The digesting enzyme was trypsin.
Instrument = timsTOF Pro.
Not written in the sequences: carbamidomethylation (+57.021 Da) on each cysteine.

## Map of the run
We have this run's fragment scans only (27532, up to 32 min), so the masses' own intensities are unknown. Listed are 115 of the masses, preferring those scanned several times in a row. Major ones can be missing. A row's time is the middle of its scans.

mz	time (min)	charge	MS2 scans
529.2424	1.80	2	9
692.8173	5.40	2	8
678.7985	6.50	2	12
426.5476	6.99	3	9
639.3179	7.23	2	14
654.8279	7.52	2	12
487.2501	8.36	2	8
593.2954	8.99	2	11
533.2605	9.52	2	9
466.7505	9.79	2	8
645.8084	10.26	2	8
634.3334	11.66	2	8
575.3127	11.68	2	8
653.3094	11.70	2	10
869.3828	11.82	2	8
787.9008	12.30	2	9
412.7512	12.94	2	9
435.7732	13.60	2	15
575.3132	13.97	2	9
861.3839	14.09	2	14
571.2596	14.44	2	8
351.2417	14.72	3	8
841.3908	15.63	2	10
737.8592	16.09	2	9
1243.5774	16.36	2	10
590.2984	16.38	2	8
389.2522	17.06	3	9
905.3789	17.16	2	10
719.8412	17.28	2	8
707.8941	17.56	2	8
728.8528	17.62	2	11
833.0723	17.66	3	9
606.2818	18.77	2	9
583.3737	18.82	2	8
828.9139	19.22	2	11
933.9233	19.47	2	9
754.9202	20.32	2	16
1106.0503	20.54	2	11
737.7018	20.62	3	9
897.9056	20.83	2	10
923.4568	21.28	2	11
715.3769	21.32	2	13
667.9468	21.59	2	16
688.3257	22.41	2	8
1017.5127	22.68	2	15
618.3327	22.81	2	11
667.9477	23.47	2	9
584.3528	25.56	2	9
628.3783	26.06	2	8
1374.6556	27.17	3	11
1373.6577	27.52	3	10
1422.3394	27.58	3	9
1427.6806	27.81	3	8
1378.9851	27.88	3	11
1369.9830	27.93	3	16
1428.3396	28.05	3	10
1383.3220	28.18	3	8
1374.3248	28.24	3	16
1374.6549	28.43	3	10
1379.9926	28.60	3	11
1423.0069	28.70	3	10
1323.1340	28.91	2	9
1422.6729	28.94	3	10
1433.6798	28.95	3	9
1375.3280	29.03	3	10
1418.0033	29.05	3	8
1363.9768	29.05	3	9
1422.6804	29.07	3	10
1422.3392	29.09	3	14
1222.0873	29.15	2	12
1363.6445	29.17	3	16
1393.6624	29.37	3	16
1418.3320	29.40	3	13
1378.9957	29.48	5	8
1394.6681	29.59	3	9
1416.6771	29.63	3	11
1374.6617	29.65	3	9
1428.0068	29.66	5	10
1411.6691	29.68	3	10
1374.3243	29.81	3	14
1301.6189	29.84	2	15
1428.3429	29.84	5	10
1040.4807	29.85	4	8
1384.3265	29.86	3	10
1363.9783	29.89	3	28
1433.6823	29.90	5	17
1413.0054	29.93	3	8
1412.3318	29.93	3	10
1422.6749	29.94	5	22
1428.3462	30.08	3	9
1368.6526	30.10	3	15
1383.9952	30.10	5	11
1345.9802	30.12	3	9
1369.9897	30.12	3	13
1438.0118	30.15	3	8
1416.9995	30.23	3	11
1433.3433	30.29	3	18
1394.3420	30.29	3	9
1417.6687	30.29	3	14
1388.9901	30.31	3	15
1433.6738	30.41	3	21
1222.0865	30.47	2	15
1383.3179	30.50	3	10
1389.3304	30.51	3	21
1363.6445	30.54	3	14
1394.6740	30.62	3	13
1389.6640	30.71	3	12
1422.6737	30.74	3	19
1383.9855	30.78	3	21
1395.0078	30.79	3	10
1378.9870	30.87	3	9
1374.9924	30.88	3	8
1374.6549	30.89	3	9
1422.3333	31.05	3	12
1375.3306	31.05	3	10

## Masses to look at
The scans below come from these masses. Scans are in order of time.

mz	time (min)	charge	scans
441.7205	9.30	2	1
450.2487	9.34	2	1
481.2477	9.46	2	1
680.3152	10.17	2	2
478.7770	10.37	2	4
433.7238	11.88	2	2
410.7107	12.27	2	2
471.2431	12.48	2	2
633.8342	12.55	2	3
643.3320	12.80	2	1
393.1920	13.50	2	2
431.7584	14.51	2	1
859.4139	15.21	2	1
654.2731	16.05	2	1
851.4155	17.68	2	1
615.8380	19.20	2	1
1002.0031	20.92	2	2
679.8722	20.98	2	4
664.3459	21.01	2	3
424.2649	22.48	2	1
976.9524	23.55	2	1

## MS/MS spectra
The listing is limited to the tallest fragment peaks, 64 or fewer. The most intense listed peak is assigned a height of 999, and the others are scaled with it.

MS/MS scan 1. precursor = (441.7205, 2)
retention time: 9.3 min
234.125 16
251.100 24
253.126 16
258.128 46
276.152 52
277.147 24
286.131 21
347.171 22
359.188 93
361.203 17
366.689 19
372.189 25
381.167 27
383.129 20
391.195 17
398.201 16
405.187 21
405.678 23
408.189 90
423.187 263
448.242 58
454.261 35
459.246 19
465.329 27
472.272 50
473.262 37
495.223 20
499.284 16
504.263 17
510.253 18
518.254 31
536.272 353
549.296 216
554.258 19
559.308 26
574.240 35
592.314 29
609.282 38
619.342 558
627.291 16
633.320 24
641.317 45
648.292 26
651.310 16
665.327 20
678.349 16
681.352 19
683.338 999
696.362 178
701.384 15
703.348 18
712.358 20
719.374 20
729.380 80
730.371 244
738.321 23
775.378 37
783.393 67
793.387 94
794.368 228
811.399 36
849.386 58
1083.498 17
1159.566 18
Peak identities:
ion	m/z
y(2) +EK	276.152
y(3) +M[Oxidation]	423.187
y(4) +I	536.272
y(5) +F	683.338
y(6) +Q	811.399
b(3) +AQF	347.171
y(3)-CH4SO	359.188
y(4)-CH4SO	472.272
y(4)-H2O	518.254
y(5)-CH4SO	619.342
y(5)-H2O	665.327
y(6)-H2O	793.387
y(6)-NH3	794.368
Peptide candidates:
1. AQFIM[Oxidation]EK (prob. 0.99)

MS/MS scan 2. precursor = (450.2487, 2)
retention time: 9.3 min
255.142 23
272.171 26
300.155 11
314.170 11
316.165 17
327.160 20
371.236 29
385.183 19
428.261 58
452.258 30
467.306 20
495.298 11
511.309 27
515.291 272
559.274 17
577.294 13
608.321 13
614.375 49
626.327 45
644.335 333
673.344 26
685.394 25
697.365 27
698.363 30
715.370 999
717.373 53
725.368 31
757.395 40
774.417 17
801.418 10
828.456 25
Peak identities:
ion	m/z
y(2) +PR	272.171
y(3) +V	371.236
y(4) +G	428.261
y(5) +S	515.291
y(6) +E	644.335
y(7) +A	715.370
y(8) +I	828.456
y(2)-NH3	255.142
y(6)-H2O	626.327
y(7)-H2O	697.365
internal IAE	314.170
Peptide candidates:
1. AIAESGVPR (prob. 0.99)

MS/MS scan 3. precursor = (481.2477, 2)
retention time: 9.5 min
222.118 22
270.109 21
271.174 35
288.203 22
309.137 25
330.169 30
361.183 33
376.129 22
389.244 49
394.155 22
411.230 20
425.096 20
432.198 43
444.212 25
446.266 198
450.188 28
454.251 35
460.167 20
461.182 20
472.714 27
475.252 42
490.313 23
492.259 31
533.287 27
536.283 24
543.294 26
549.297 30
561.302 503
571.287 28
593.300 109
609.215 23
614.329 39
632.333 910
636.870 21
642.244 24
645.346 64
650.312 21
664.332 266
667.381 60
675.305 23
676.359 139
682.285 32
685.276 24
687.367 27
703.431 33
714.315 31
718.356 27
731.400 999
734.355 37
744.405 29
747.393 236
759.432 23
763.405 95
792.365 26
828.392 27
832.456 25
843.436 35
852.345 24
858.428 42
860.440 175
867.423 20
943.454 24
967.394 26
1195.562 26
Peak identities:
ion	m/z
y(2) +LR	288.203
y(3) +T	389.244
y(4) +G	446.266
y(5) +D	561.302
y(6) +A	632.333
y(7) +V	731.400
y(8) +E	860.440
b(3) +TEV	330.169
y(2)-NH3	271.174
y(5)-H2O	543.294
y(6)-H2O	614.329
y(8)-NH3	843.436
Peptide candidates:
1. TEVADGTLR (prob. 0.99)

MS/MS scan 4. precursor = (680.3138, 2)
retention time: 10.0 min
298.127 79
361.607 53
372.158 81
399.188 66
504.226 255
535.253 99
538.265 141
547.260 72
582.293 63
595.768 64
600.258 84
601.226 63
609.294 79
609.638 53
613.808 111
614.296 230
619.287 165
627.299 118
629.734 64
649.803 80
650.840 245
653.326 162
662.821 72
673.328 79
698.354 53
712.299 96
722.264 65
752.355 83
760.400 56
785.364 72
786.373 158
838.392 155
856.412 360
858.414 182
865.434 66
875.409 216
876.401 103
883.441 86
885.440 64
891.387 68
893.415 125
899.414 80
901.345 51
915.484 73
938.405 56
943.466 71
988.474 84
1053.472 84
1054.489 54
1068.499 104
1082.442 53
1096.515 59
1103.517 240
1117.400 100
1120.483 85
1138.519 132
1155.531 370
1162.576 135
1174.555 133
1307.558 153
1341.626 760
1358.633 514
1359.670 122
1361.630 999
Peak identities:
ion	m/z
y(5)	504.226
y(8) +DKQ	875.409
y(10) +DL	1103.517
y(11) +A	1174.555
b(4)	372.158
b(6) +LD	600.258
b(8) +KQ	856.412
b(10) +PD	1068.499
b(11) +S	1155.531
b(8)-H2O	838.392
b(11)-NH3	1138.519
b(12)-NH3^2	619.287
internal PDSV	399.188
Peptide candidates:
1. ANADLDKQPDSVS (prob. 0.90)

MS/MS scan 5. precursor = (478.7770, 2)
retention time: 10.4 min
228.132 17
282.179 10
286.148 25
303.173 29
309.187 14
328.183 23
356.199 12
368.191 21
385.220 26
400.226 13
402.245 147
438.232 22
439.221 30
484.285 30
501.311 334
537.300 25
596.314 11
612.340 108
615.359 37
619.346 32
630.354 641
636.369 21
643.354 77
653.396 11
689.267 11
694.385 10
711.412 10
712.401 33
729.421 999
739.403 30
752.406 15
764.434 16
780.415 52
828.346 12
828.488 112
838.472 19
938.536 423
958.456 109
Peak identities:
ion	m/z
y(2) +QR	303.173
y(3) +V	402.245
y(4) +V	501.311
y(5) +E	630.354
y(6) +V	729.421
y(7) +V	828.488
b(2) +QV	228.132
y(2)-NH3	286.148
y(3)-NH3	385.220
y(4)-NH3	484.285
y(5)-H2O	612.340
y(6)-H2O	711.412
y(6)-NH3	712.401
b(3)-H2O	309.187
b(4)-H2O	438.232
b(4)-NH3	439.221
b(5)-H2O	537.300
b(6)-H2O	636.369
b(7)-H2O	764.434
internal VVE	328.183
Peptide candidates:
1. QVVEVVQR (prob. 0.99)

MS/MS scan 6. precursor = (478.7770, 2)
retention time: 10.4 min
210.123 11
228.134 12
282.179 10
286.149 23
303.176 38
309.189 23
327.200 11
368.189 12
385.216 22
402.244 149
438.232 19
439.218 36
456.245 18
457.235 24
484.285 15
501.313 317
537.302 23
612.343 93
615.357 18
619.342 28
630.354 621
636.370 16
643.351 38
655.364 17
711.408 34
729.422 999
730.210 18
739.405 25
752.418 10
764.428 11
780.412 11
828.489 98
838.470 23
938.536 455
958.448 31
Same precursor as scan 5 and at about the same time. Recurring here: that scan's b(2), y(2), y(3), y(4), y(5), y(6) and y(7).
Peak identities:
ion	m/z
y(2) +QR	303.176
y(3) +V	402.244
y(4) +V	501.313
y(5) +E	630.354
y(6) +V	729.422
y(7) +V	828.489
b(2) +QV	228.134
b(3) +V	327.200
b(4) +E	456.245
y(2)-NH3	286.149
y(3)-NH3	385.216
y(4)-NH3	484.285
y(5)-H2O	612.343
y(6)-H2O	711.408
b(2)-H2O	210.123
b(3)-H2O	309.189
b(4)-H2O	438.232
b(4)-NH3	439.218
b(5)-H2O	537.302
b(6)-H2O	636.370
b(7)-H2O	764.428
Peptide candidates:
1. QVVEVVQR (prob. 0.99)

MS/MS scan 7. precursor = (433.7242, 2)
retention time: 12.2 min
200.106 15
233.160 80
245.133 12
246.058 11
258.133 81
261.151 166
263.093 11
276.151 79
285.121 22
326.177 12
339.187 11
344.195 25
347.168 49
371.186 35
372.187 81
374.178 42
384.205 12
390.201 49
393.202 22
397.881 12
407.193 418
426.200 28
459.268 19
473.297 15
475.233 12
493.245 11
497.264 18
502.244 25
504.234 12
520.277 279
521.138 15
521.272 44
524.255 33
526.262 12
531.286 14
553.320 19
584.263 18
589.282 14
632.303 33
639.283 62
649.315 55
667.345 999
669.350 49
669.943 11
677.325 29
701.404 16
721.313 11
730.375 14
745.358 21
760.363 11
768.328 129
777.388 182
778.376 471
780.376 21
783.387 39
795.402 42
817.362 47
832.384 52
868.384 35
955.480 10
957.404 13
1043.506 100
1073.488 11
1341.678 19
Compared with scan 1, this peptide measures about 15.99 Da lighter. Recurring here: that scan's b(3) and y(2). Shifted by that mass: that scan's y(3) to 407.193, y(4) to 520.277, y(5) to 667.345, y(6) to 795.402.
Peak identities:
ion	m/z
y(2) +EK	276.151
y(3) +M	407.193
y(4) +I	520.277
y(5) +F	667.345
y(6) +Q	795.402
b(3) +AQF	347.168
y(6)-H2O	777.388
y(6)-NH3	778.376
Peptide candidates:
1. AQFIMEK (prob. 0.99)

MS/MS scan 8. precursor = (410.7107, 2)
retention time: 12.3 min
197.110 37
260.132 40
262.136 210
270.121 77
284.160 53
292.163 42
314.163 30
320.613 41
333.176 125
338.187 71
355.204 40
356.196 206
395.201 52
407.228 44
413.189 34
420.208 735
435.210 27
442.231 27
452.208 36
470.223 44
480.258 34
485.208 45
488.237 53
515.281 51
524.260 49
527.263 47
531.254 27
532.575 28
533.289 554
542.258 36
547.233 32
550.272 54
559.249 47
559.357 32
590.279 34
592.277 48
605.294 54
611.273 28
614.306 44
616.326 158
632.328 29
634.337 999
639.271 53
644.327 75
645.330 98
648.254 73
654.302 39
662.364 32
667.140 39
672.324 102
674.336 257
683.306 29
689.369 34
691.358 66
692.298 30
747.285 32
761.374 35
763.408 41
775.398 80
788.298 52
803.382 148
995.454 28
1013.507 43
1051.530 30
Peak identities:
ion	m/z
y(2) +DK	262.136
y(3) +A	333.176
y(4) +S	420.208
y(5) +L	533.289
y(6) +T	634.337
y(5)-H2O	515.281
y(6)-H2O	616.326
b(2)-H2O	270.121
Peptide candidates:
1. WTLSADK (prob. 0.99)

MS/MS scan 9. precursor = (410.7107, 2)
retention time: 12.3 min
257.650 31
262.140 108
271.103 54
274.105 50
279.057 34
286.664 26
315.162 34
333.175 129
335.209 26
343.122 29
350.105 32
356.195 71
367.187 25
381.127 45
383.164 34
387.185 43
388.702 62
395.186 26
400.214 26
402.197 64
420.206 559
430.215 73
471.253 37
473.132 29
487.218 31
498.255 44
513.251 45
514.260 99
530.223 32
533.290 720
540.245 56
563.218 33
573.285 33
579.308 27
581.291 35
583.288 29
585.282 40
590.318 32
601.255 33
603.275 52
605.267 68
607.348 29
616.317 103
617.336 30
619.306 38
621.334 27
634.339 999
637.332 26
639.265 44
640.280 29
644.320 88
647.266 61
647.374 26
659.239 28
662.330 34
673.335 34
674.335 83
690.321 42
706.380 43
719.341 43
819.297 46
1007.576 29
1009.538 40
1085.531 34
The same precursor as scan 8 and at about the same time. Recurring here: that scan's y(2), y(3), y(4), y(5) and y(6).
Peak identities:
ion	m/z
y(2) +DK	262.140
y(3) +A	333.175
y(4) +S	420.206
y(5) +L	533.290
y(6) +T	634.339
y(3)-H2O	315.162
parent-NH3^2	402.197
internal LSAD	387.185
Peptide candidates:
1. WTLSADK (prob. 0.99)

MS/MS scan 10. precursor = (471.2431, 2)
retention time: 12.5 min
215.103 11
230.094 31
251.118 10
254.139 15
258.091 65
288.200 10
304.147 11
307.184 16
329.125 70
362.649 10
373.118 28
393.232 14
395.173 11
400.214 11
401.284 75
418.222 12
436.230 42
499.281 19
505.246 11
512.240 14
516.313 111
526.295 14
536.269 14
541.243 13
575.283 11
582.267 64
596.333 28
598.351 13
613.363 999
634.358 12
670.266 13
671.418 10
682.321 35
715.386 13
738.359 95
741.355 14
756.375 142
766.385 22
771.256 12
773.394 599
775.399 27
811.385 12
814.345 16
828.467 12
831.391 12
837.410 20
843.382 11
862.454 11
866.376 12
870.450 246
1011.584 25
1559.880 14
Peak identities:
ion	m/z
y(2) +IR	288.200
y(3) +I	401.284
y(4) +D	516.313
y(5) +P	613.363
y(5)^2	307.184
y(6) +C	773.394
y(7) +P	870.450
b(3) +APC	329.125
y(4)-NH3	499.281
y(5)-NH3	596.333
y(6)-NH3	756.375
internal PC-CO	230.094
internal PC	258.091
internal CPD	373.118
Peptide candidates:
1. APCPDIIR (prob. 0.99)

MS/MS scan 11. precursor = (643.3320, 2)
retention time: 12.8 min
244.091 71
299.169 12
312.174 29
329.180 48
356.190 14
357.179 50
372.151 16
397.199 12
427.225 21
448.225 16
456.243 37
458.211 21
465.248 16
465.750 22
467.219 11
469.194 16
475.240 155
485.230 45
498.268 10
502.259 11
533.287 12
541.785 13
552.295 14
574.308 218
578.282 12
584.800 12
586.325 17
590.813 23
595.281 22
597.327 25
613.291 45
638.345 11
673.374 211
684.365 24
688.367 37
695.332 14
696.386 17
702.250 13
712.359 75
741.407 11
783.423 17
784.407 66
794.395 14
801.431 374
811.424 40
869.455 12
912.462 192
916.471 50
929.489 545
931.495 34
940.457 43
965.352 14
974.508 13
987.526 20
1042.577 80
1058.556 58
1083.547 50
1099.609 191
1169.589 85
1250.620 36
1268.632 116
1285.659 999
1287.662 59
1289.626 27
Peak identities:
ion	m/z
y(2) +HR	312.174
y(3) +Y	475.240
y(4) +V	574.308
y(5) +V	673.374
y(6) +Q	801.431
y(7) +Q	929.489
y(7)^2	465.248
y(8) +I	1042.577
y(9) +G	1099.609
b(3) +DAG	244.091
b(4) +I	357.179
b(5) +Q	485.230
b(6) +Q	613.291
b(7) +V	712.359
b(8) +V	811.424
y(3)-NH3	458.211
y(6)-NH3	784.407
y(7)-NH3	912.462
y(9)-NH3^2	541.785
b(5)-H2O	467.219
b(6)-H2O	595.281
b(7)-NH3	695.332
b(8)-NH3	794.395
a(4)	329.180
a(7)	684.365
parent	1285.659
internal GIQ	299.169
internal QQV	356.190
internal GIQQ	427.225
Peptide candidates:
1. DAGIQQVVYHR (prob. 0.99)

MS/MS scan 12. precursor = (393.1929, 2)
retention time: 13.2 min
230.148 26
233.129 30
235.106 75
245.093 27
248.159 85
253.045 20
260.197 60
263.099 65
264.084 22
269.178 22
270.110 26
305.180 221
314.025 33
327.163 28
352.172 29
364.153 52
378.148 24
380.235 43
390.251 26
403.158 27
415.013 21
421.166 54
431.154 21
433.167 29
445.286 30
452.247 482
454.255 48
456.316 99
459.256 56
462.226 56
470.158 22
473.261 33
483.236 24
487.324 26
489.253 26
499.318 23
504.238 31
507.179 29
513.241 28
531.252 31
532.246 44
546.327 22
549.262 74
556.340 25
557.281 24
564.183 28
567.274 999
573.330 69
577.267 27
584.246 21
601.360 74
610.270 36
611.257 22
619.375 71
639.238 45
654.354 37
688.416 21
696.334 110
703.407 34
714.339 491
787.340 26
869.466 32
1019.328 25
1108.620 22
Peak identities:
ion	m/z
y(2) +TK	248.159
y(3) +G	305.180
y(4) +F	452.247
y(5) +D	567.274
y(6) +F	714.339
y(2)-H2O	230.148
y(5)-H2O	549.262
y(6)-H2O	696.334
internal FD-CO	235.106
internal FD	263.099
internal DFGT	421.166
Peptide candidates:
1. AFDFGTK (prob. 0.99)

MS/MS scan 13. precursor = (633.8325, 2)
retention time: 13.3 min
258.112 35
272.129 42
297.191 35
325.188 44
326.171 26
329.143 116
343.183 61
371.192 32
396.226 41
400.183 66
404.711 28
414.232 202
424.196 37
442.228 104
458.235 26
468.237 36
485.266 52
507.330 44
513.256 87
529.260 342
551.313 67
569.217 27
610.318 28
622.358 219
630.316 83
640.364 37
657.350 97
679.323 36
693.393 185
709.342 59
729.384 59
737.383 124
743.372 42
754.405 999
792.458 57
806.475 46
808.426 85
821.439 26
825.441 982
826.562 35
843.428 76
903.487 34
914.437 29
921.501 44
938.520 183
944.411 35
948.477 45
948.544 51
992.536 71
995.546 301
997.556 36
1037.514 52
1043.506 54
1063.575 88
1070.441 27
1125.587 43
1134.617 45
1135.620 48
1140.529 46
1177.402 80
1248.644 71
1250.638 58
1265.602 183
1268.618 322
Peak identities:
ion	m/z
y(5)	529.260
y(6) +K	657.350
y(7) +P	754.405
y(8) +A	825.441
y(9) +I	938.520
y(10) +G	995.546
b(4)	329.143
b(5) +I	442.228
b(6) +A	513.256
b(7) +P	610.318
b(10) +KPL	948.544
b(11) +D	1063.575
b(12) +A	1134.617
y(7)-NH3	737.383
y(8)-NH3	808.426
y(8)-NH3^2	404.711
y(9)-NH3	921.501
a(5)	414.232
a(6)	485.266
internal APK	297.191
internal PLD	326.171
internal AEGI	371.192
internal PKPLD	551.313
b(12) M+1	1135.620
Peptide candidates:
1. AAEGIAPKPLDAN (prob. 0.99)

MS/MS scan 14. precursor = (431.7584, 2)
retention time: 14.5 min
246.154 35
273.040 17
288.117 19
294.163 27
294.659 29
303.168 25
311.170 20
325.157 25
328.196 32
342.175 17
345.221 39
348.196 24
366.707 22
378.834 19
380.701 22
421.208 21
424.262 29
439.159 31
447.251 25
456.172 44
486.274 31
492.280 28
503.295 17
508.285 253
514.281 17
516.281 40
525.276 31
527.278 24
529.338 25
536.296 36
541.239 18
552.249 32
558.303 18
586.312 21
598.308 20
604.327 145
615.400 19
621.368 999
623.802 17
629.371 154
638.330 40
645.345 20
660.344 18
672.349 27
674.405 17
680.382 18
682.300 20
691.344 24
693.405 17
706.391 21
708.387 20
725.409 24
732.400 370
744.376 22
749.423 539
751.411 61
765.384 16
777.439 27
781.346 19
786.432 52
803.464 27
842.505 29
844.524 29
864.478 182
Peak identities:
ion	m/z
y(2) +AR	246.154
y(3) +V	345.221
y(4) +Y	508.285
y(5) +L	621.368
y(6) +Q	749.423
y(3)-NH3	328.196
y(6)-NH3	732.400
y(6)-NH3^2	366.707
Peptide candidates:
1. IQLYVAR (prob. 0.98)

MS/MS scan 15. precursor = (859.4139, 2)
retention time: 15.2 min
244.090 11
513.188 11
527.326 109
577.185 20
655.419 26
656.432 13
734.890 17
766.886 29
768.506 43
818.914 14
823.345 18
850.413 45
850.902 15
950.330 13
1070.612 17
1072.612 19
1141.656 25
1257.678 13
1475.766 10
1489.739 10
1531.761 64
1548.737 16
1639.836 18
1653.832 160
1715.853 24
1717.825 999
Peak identities:
ion	m/z
y(5)	527.326
y(6) +K	655.419
y(7) +L	768.506
y(10) +GNM	1070.612
y(11) +A	1141.656
y(15)	1531.761
b(3) +ADG	244.090
b(6) +AM[Oxidation]D	577.185
b(10)	950.330
b(6)-CH4SO	513.188
parent-H2O^2	850.413
parent-NH3^2	850.902
parent	1717.825
Peptide candidates:
1. ADGAM[Oxidation]DAGNMLKPALAR (prob. 0.90)

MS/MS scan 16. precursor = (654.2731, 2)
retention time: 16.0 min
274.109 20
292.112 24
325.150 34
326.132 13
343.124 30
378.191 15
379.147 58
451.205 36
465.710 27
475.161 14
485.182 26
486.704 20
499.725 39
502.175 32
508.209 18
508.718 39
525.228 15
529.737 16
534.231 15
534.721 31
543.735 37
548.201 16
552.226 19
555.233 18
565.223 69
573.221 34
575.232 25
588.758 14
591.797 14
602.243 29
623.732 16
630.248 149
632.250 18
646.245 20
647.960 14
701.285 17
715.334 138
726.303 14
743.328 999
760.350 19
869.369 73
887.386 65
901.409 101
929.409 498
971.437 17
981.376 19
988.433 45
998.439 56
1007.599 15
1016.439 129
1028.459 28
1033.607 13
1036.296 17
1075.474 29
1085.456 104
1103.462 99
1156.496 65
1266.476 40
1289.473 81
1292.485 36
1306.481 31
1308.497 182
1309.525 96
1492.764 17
Peak identities:
ion	m/z
y(3) +SAD	292.112
y(4) +S	379.147
y(5) +W	565.223
b(5)	573.221
b(6) +G	630.248
b(7) +L	743.328
b(8) +W	929.409
b(9) +S	1016.439
b(9)^2	508.718
b(10) +S	1103.462
b(7)-NH3	726.303
b(9)-H2O	998.439
b(9)-H2O^2	499.725
b(10)-H2O	1085.456
b(10)-NH3^2	543.735
b(11)-H2O	1156.496
a(7)	715.334
a(8)	901.409
a(10)	1075.474
Peptide candidates:
1. RDDDAGLWSSAD (prob. 0.99)

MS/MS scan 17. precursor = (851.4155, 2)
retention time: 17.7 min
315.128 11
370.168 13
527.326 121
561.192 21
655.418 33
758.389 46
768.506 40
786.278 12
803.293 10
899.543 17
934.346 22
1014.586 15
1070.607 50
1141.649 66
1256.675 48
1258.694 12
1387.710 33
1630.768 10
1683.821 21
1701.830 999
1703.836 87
Relative to scan 15, this peptide measures about 16.00 Da lighter. Shared peaks include that scan's y(5), y(6), y(7), y(10) and y(11). Shifted by that mass: that scan's b(6) to 561.192.
Peak identities:
ion	m/z
y(5)	527.326
y(6) +K	655.418
y(7) +L	768.506
y(8) +M	899.543
y(10) +GN	1070.607
y(11) +A	1141.649
y(12) +D	1256.675
y(13) +M	1387.710
y(15)^2 +GA	758.389
b(4)	315.128
b(6) +MD	561.192
b(9) +AGN	803.293
b(9)-NH3	786.278
parent	1701.830
Peptide candidates:
1. ADGAMDAGNMLKPALAR (prob. 0.99)

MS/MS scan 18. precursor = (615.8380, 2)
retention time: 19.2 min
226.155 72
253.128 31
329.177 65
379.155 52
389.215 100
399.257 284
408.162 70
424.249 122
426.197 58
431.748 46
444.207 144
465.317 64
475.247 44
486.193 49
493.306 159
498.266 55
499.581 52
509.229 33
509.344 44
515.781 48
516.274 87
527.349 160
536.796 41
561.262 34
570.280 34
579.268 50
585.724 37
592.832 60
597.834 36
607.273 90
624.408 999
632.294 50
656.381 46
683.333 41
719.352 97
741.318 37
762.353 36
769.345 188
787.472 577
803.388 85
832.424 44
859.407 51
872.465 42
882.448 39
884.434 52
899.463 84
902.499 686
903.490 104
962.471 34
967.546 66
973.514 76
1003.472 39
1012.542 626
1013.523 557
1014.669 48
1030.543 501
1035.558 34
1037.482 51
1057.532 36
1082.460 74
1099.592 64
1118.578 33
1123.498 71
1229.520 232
Peak identities:
ion	m/z
y(4)	399.257
y(5) +K	527.349
y(6) +P	624.408
y(7) +Y	787.472
y(8) +D	902.499
y(9) +Q	1030.543
y(9)^2	515.781
b(3) +SIQ	329.177
b(4) +D	444.207
b(5) +Y	607.273
b(7) +PK	832.424
b(10) +PGI	1099.592
y(9)-H2O	1012.542
y(9)-NH3	1013.523
b(4)-H2O	426.197
internal PK	226.155
internal YPK	389.215
Peptide candidates:
1. SIQDYPKPGIL (prob. 0.99)

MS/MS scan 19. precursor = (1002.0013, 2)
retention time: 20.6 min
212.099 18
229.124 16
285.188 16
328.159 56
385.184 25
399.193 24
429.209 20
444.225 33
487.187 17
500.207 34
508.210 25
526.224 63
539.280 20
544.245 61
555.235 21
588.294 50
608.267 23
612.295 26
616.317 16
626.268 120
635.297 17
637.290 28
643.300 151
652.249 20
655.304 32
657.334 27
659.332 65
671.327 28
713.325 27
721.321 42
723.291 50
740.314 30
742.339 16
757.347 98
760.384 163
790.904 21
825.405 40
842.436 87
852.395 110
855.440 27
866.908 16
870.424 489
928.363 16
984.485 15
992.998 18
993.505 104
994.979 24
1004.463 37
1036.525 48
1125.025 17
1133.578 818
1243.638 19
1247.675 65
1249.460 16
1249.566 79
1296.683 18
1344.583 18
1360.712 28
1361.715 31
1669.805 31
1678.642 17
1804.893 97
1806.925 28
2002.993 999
Peak identities:
ion	m/z
y(6)	588.294
y(7) +A	659.332
y(8) +T	760.384
y(10) +YI	1036.525
y(11) +P	1133.578
y(13) +NL	1360.712
b(3) +AQQ	328.159
b(4) +T	429.209
b(5) +D	544.245
b(6) +V	643.300
b(7) +N	757.347
b(8) +L	870.424
b(11) +PYI	1243.638
y(9)-H2O	855.440
b(5)-H2O	526.224
b(6)-NH3	626.268
b(7)-NH3	740.314
a(8)	842.436
parent-H2O^2	992.998
parent-NH3^2	993.505
parent	2002.993
y(13) M+1	1361.715
Peptide candidates:
1. AQQTDVNLPYITADATGPK (prob. 0.99)

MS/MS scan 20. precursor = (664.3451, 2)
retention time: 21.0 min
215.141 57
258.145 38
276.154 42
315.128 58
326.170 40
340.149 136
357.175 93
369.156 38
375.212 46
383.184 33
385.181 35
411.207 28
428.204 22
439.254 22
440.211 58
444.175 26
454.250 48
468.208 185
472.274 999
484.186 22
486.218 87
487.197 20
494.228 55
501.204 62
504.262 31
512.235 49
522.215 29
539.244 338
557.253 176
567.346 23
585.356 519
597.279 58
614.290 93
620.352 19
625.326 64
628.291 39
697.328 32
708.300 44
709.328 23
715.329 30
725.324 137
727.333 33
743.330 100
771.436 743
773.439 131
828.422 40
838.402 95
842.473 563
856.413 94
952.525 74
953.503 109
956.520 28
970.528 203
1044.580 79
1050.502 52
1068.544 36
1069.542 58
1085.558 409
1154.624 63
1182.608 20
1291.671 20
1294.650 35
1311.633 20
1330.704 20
Peak identities:
ion	m/z
y(2) +EK	276.154
y(4) +PV	472.274
y(5) +L	585.356
y(6) +W	771.436
y(7) +A	842.473
y(8) +Q	970.528
y(9) +D	1085.558
b(4)	486.218
b(5) +A	557.253
b(6) +W	743.330
b(7) +L	856.413
y(2)-H2O	258.145
y(5)-H2O	567.346
y(8)-H2O	952.525
y(8)-NH3	953.503
b(3)-H2O	340.149
b(4)-H2O	468.208
b(5)-H2O	539.244
b(6)-H2O	725.324
b(7)-H2O	838.402
a(2)	215.141
a(7)	828.422
internal DQA	315.128
internal PVE	326.170
internal LDQ	357.175
internal LPVE	439.254
internal DQAW	501.204
Peptide candidates:
1. ELDQAWLPVEK (prob. 0.99)

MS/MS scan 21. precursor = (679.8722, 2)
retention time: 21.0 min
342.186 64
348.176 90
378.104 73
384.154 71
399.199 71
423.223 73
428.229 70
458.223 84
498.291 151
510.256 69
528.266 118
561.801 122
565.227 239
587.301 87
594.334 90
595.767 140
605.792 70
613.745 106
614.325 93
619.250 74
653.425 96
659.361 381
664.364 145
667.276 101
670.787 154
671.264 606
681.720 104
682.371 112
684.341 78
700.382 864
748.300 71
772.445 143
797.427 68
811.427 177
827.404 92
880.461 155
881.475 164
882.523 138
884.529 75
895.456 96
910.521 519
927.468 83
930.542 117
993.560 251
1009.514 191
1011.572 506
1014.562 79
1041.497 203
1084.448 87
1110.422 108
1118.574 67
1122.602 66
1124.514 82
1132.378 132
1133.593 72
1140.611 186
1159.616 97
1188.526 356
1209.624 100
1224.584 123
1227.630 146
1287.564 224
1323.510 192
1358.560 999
Peak identities:
ion	m/z
y(3) +ESL	348.176
y(6) +PLT	659.361
y(7) +L	772.445
b(5)	587.301
b(6) +L	700.382
b(7) +P	797.427
b(8) +L	910.521
b(9) +T	1011.572
b(10) +E	1140.611
b(11) +S	1227.630
b(11)^2	614.325
b(6)-H2O	682.371
b(6)-NH3^2	342.186
b(9)-H2O	993.560
b(10)-H2O	1122.602
b(10)-H2O^2	561.801
b(11)-H2O	1209.624
a(8)	882.523
internal PLTES	528.266
Peptide candidates:
1. LSEKELPLTESL (prob. 0.99)

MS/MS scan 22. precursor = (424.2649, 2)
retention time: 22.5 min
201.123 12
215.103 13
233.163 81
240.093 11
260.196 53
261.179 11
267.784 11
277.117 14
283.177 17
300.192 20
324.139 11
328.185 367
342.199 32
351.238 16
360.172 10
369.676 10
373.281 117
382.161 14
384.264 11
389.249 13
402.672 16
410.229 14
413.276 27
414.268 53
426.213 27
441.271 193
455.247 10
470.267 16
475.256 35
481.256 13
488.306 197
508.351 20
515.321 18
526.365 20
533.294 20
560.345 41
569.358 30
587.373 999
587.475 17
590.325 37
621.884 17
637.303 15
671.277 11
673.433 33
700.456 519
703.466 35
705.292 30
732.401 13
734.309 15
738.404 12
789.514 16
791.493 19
Peak identities:
ion	m/z
y(2) +IK	260.196
y(3) +L	373.281
y(4) +D	488.306
y(5) +V	587.373
y(6) +L	700.456
b(4)	475.256
y(5)-H2O	569.358
a(2)	233.163
internal VD	215.103
internal LVD	328.185
internal DLI	342.199
internal LVDL	441.271
Peptide candidates:
1. FLVDLIK (prob. 0.99)

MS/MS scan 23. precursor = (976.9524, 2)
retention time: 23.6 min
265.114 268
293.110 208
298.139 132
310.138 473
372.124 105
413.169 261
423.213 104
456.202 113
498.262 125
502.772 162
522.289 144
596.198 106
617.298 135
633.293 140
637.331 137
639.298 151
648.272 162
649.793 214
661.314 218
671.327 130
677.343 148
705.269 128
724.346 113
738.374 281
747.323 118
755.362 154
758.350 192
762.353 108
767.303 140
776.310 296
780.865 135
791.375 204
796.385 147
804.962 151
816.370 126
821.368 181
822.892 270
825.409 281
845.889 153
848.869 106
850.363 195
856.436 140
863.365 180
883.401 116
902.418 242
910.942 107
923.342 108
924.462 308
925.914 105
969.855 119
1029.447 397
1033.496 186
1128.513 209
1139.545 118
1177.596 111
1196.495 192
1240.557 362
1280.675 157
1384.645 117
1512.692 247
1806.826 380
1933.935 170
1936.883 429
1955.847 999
Peak identities:
ion	m/z
y(2) +YQ	310.138
y(3) +I	423.213
y(5) +SE	639.298
y(6) +V	738.374
y(7) +S	825.409
y(8) +V	924.462
y(11) +PGV	1177.596
b(2) +EY	293.110
b(7)	776.310
b(10) +PGV	1029.447
b(11) +V	1128.513
b(17)	1806.826
b(15)-H2O	1512.692
a(2)	265.114
internal PAE	298.139
Peptide candidates:
1. EYAPAEDPGVVSVSEIYQ (prob. 0.90)

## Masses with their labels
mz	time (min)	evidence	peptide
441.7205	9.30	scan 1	AQFIM[Oxidation]EK
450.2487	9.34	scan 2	AIAESGVPR
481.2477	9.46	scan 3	TEVADGTLR
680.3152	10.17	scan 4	ANADLDKQPDSVS
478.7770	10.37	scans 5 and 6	QVVEVVQR
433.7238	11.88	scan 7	AQFIMEK
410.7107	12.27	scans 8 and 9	WTLSADK
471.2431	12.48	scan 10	APCPDIIR
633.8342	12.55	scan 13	AAEGIAPKPLDAN
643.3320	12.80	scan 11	DAGIQQVVYHR
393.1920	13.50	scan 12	AFDFGTK
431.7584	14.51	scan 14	IQLYVAR
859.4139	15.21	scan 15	ADGAM[Oxidation]DAGNMLKPALAR
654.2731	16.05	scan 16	RDDDAGLWSSAD
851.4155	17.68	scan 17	ADGAMDAGNMLKPALAR
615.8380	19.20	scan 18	SIQDYPKPGIL
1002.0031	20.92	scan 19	AQQTDVNLPYITADATGPK
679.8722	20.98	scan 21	LSEKELPLTESL
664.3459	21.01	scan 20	ELDQAWLPVEK
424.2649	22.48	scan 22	FLVDLIK
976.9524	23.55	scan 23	EYAPAEDPGVVSVSEIYQ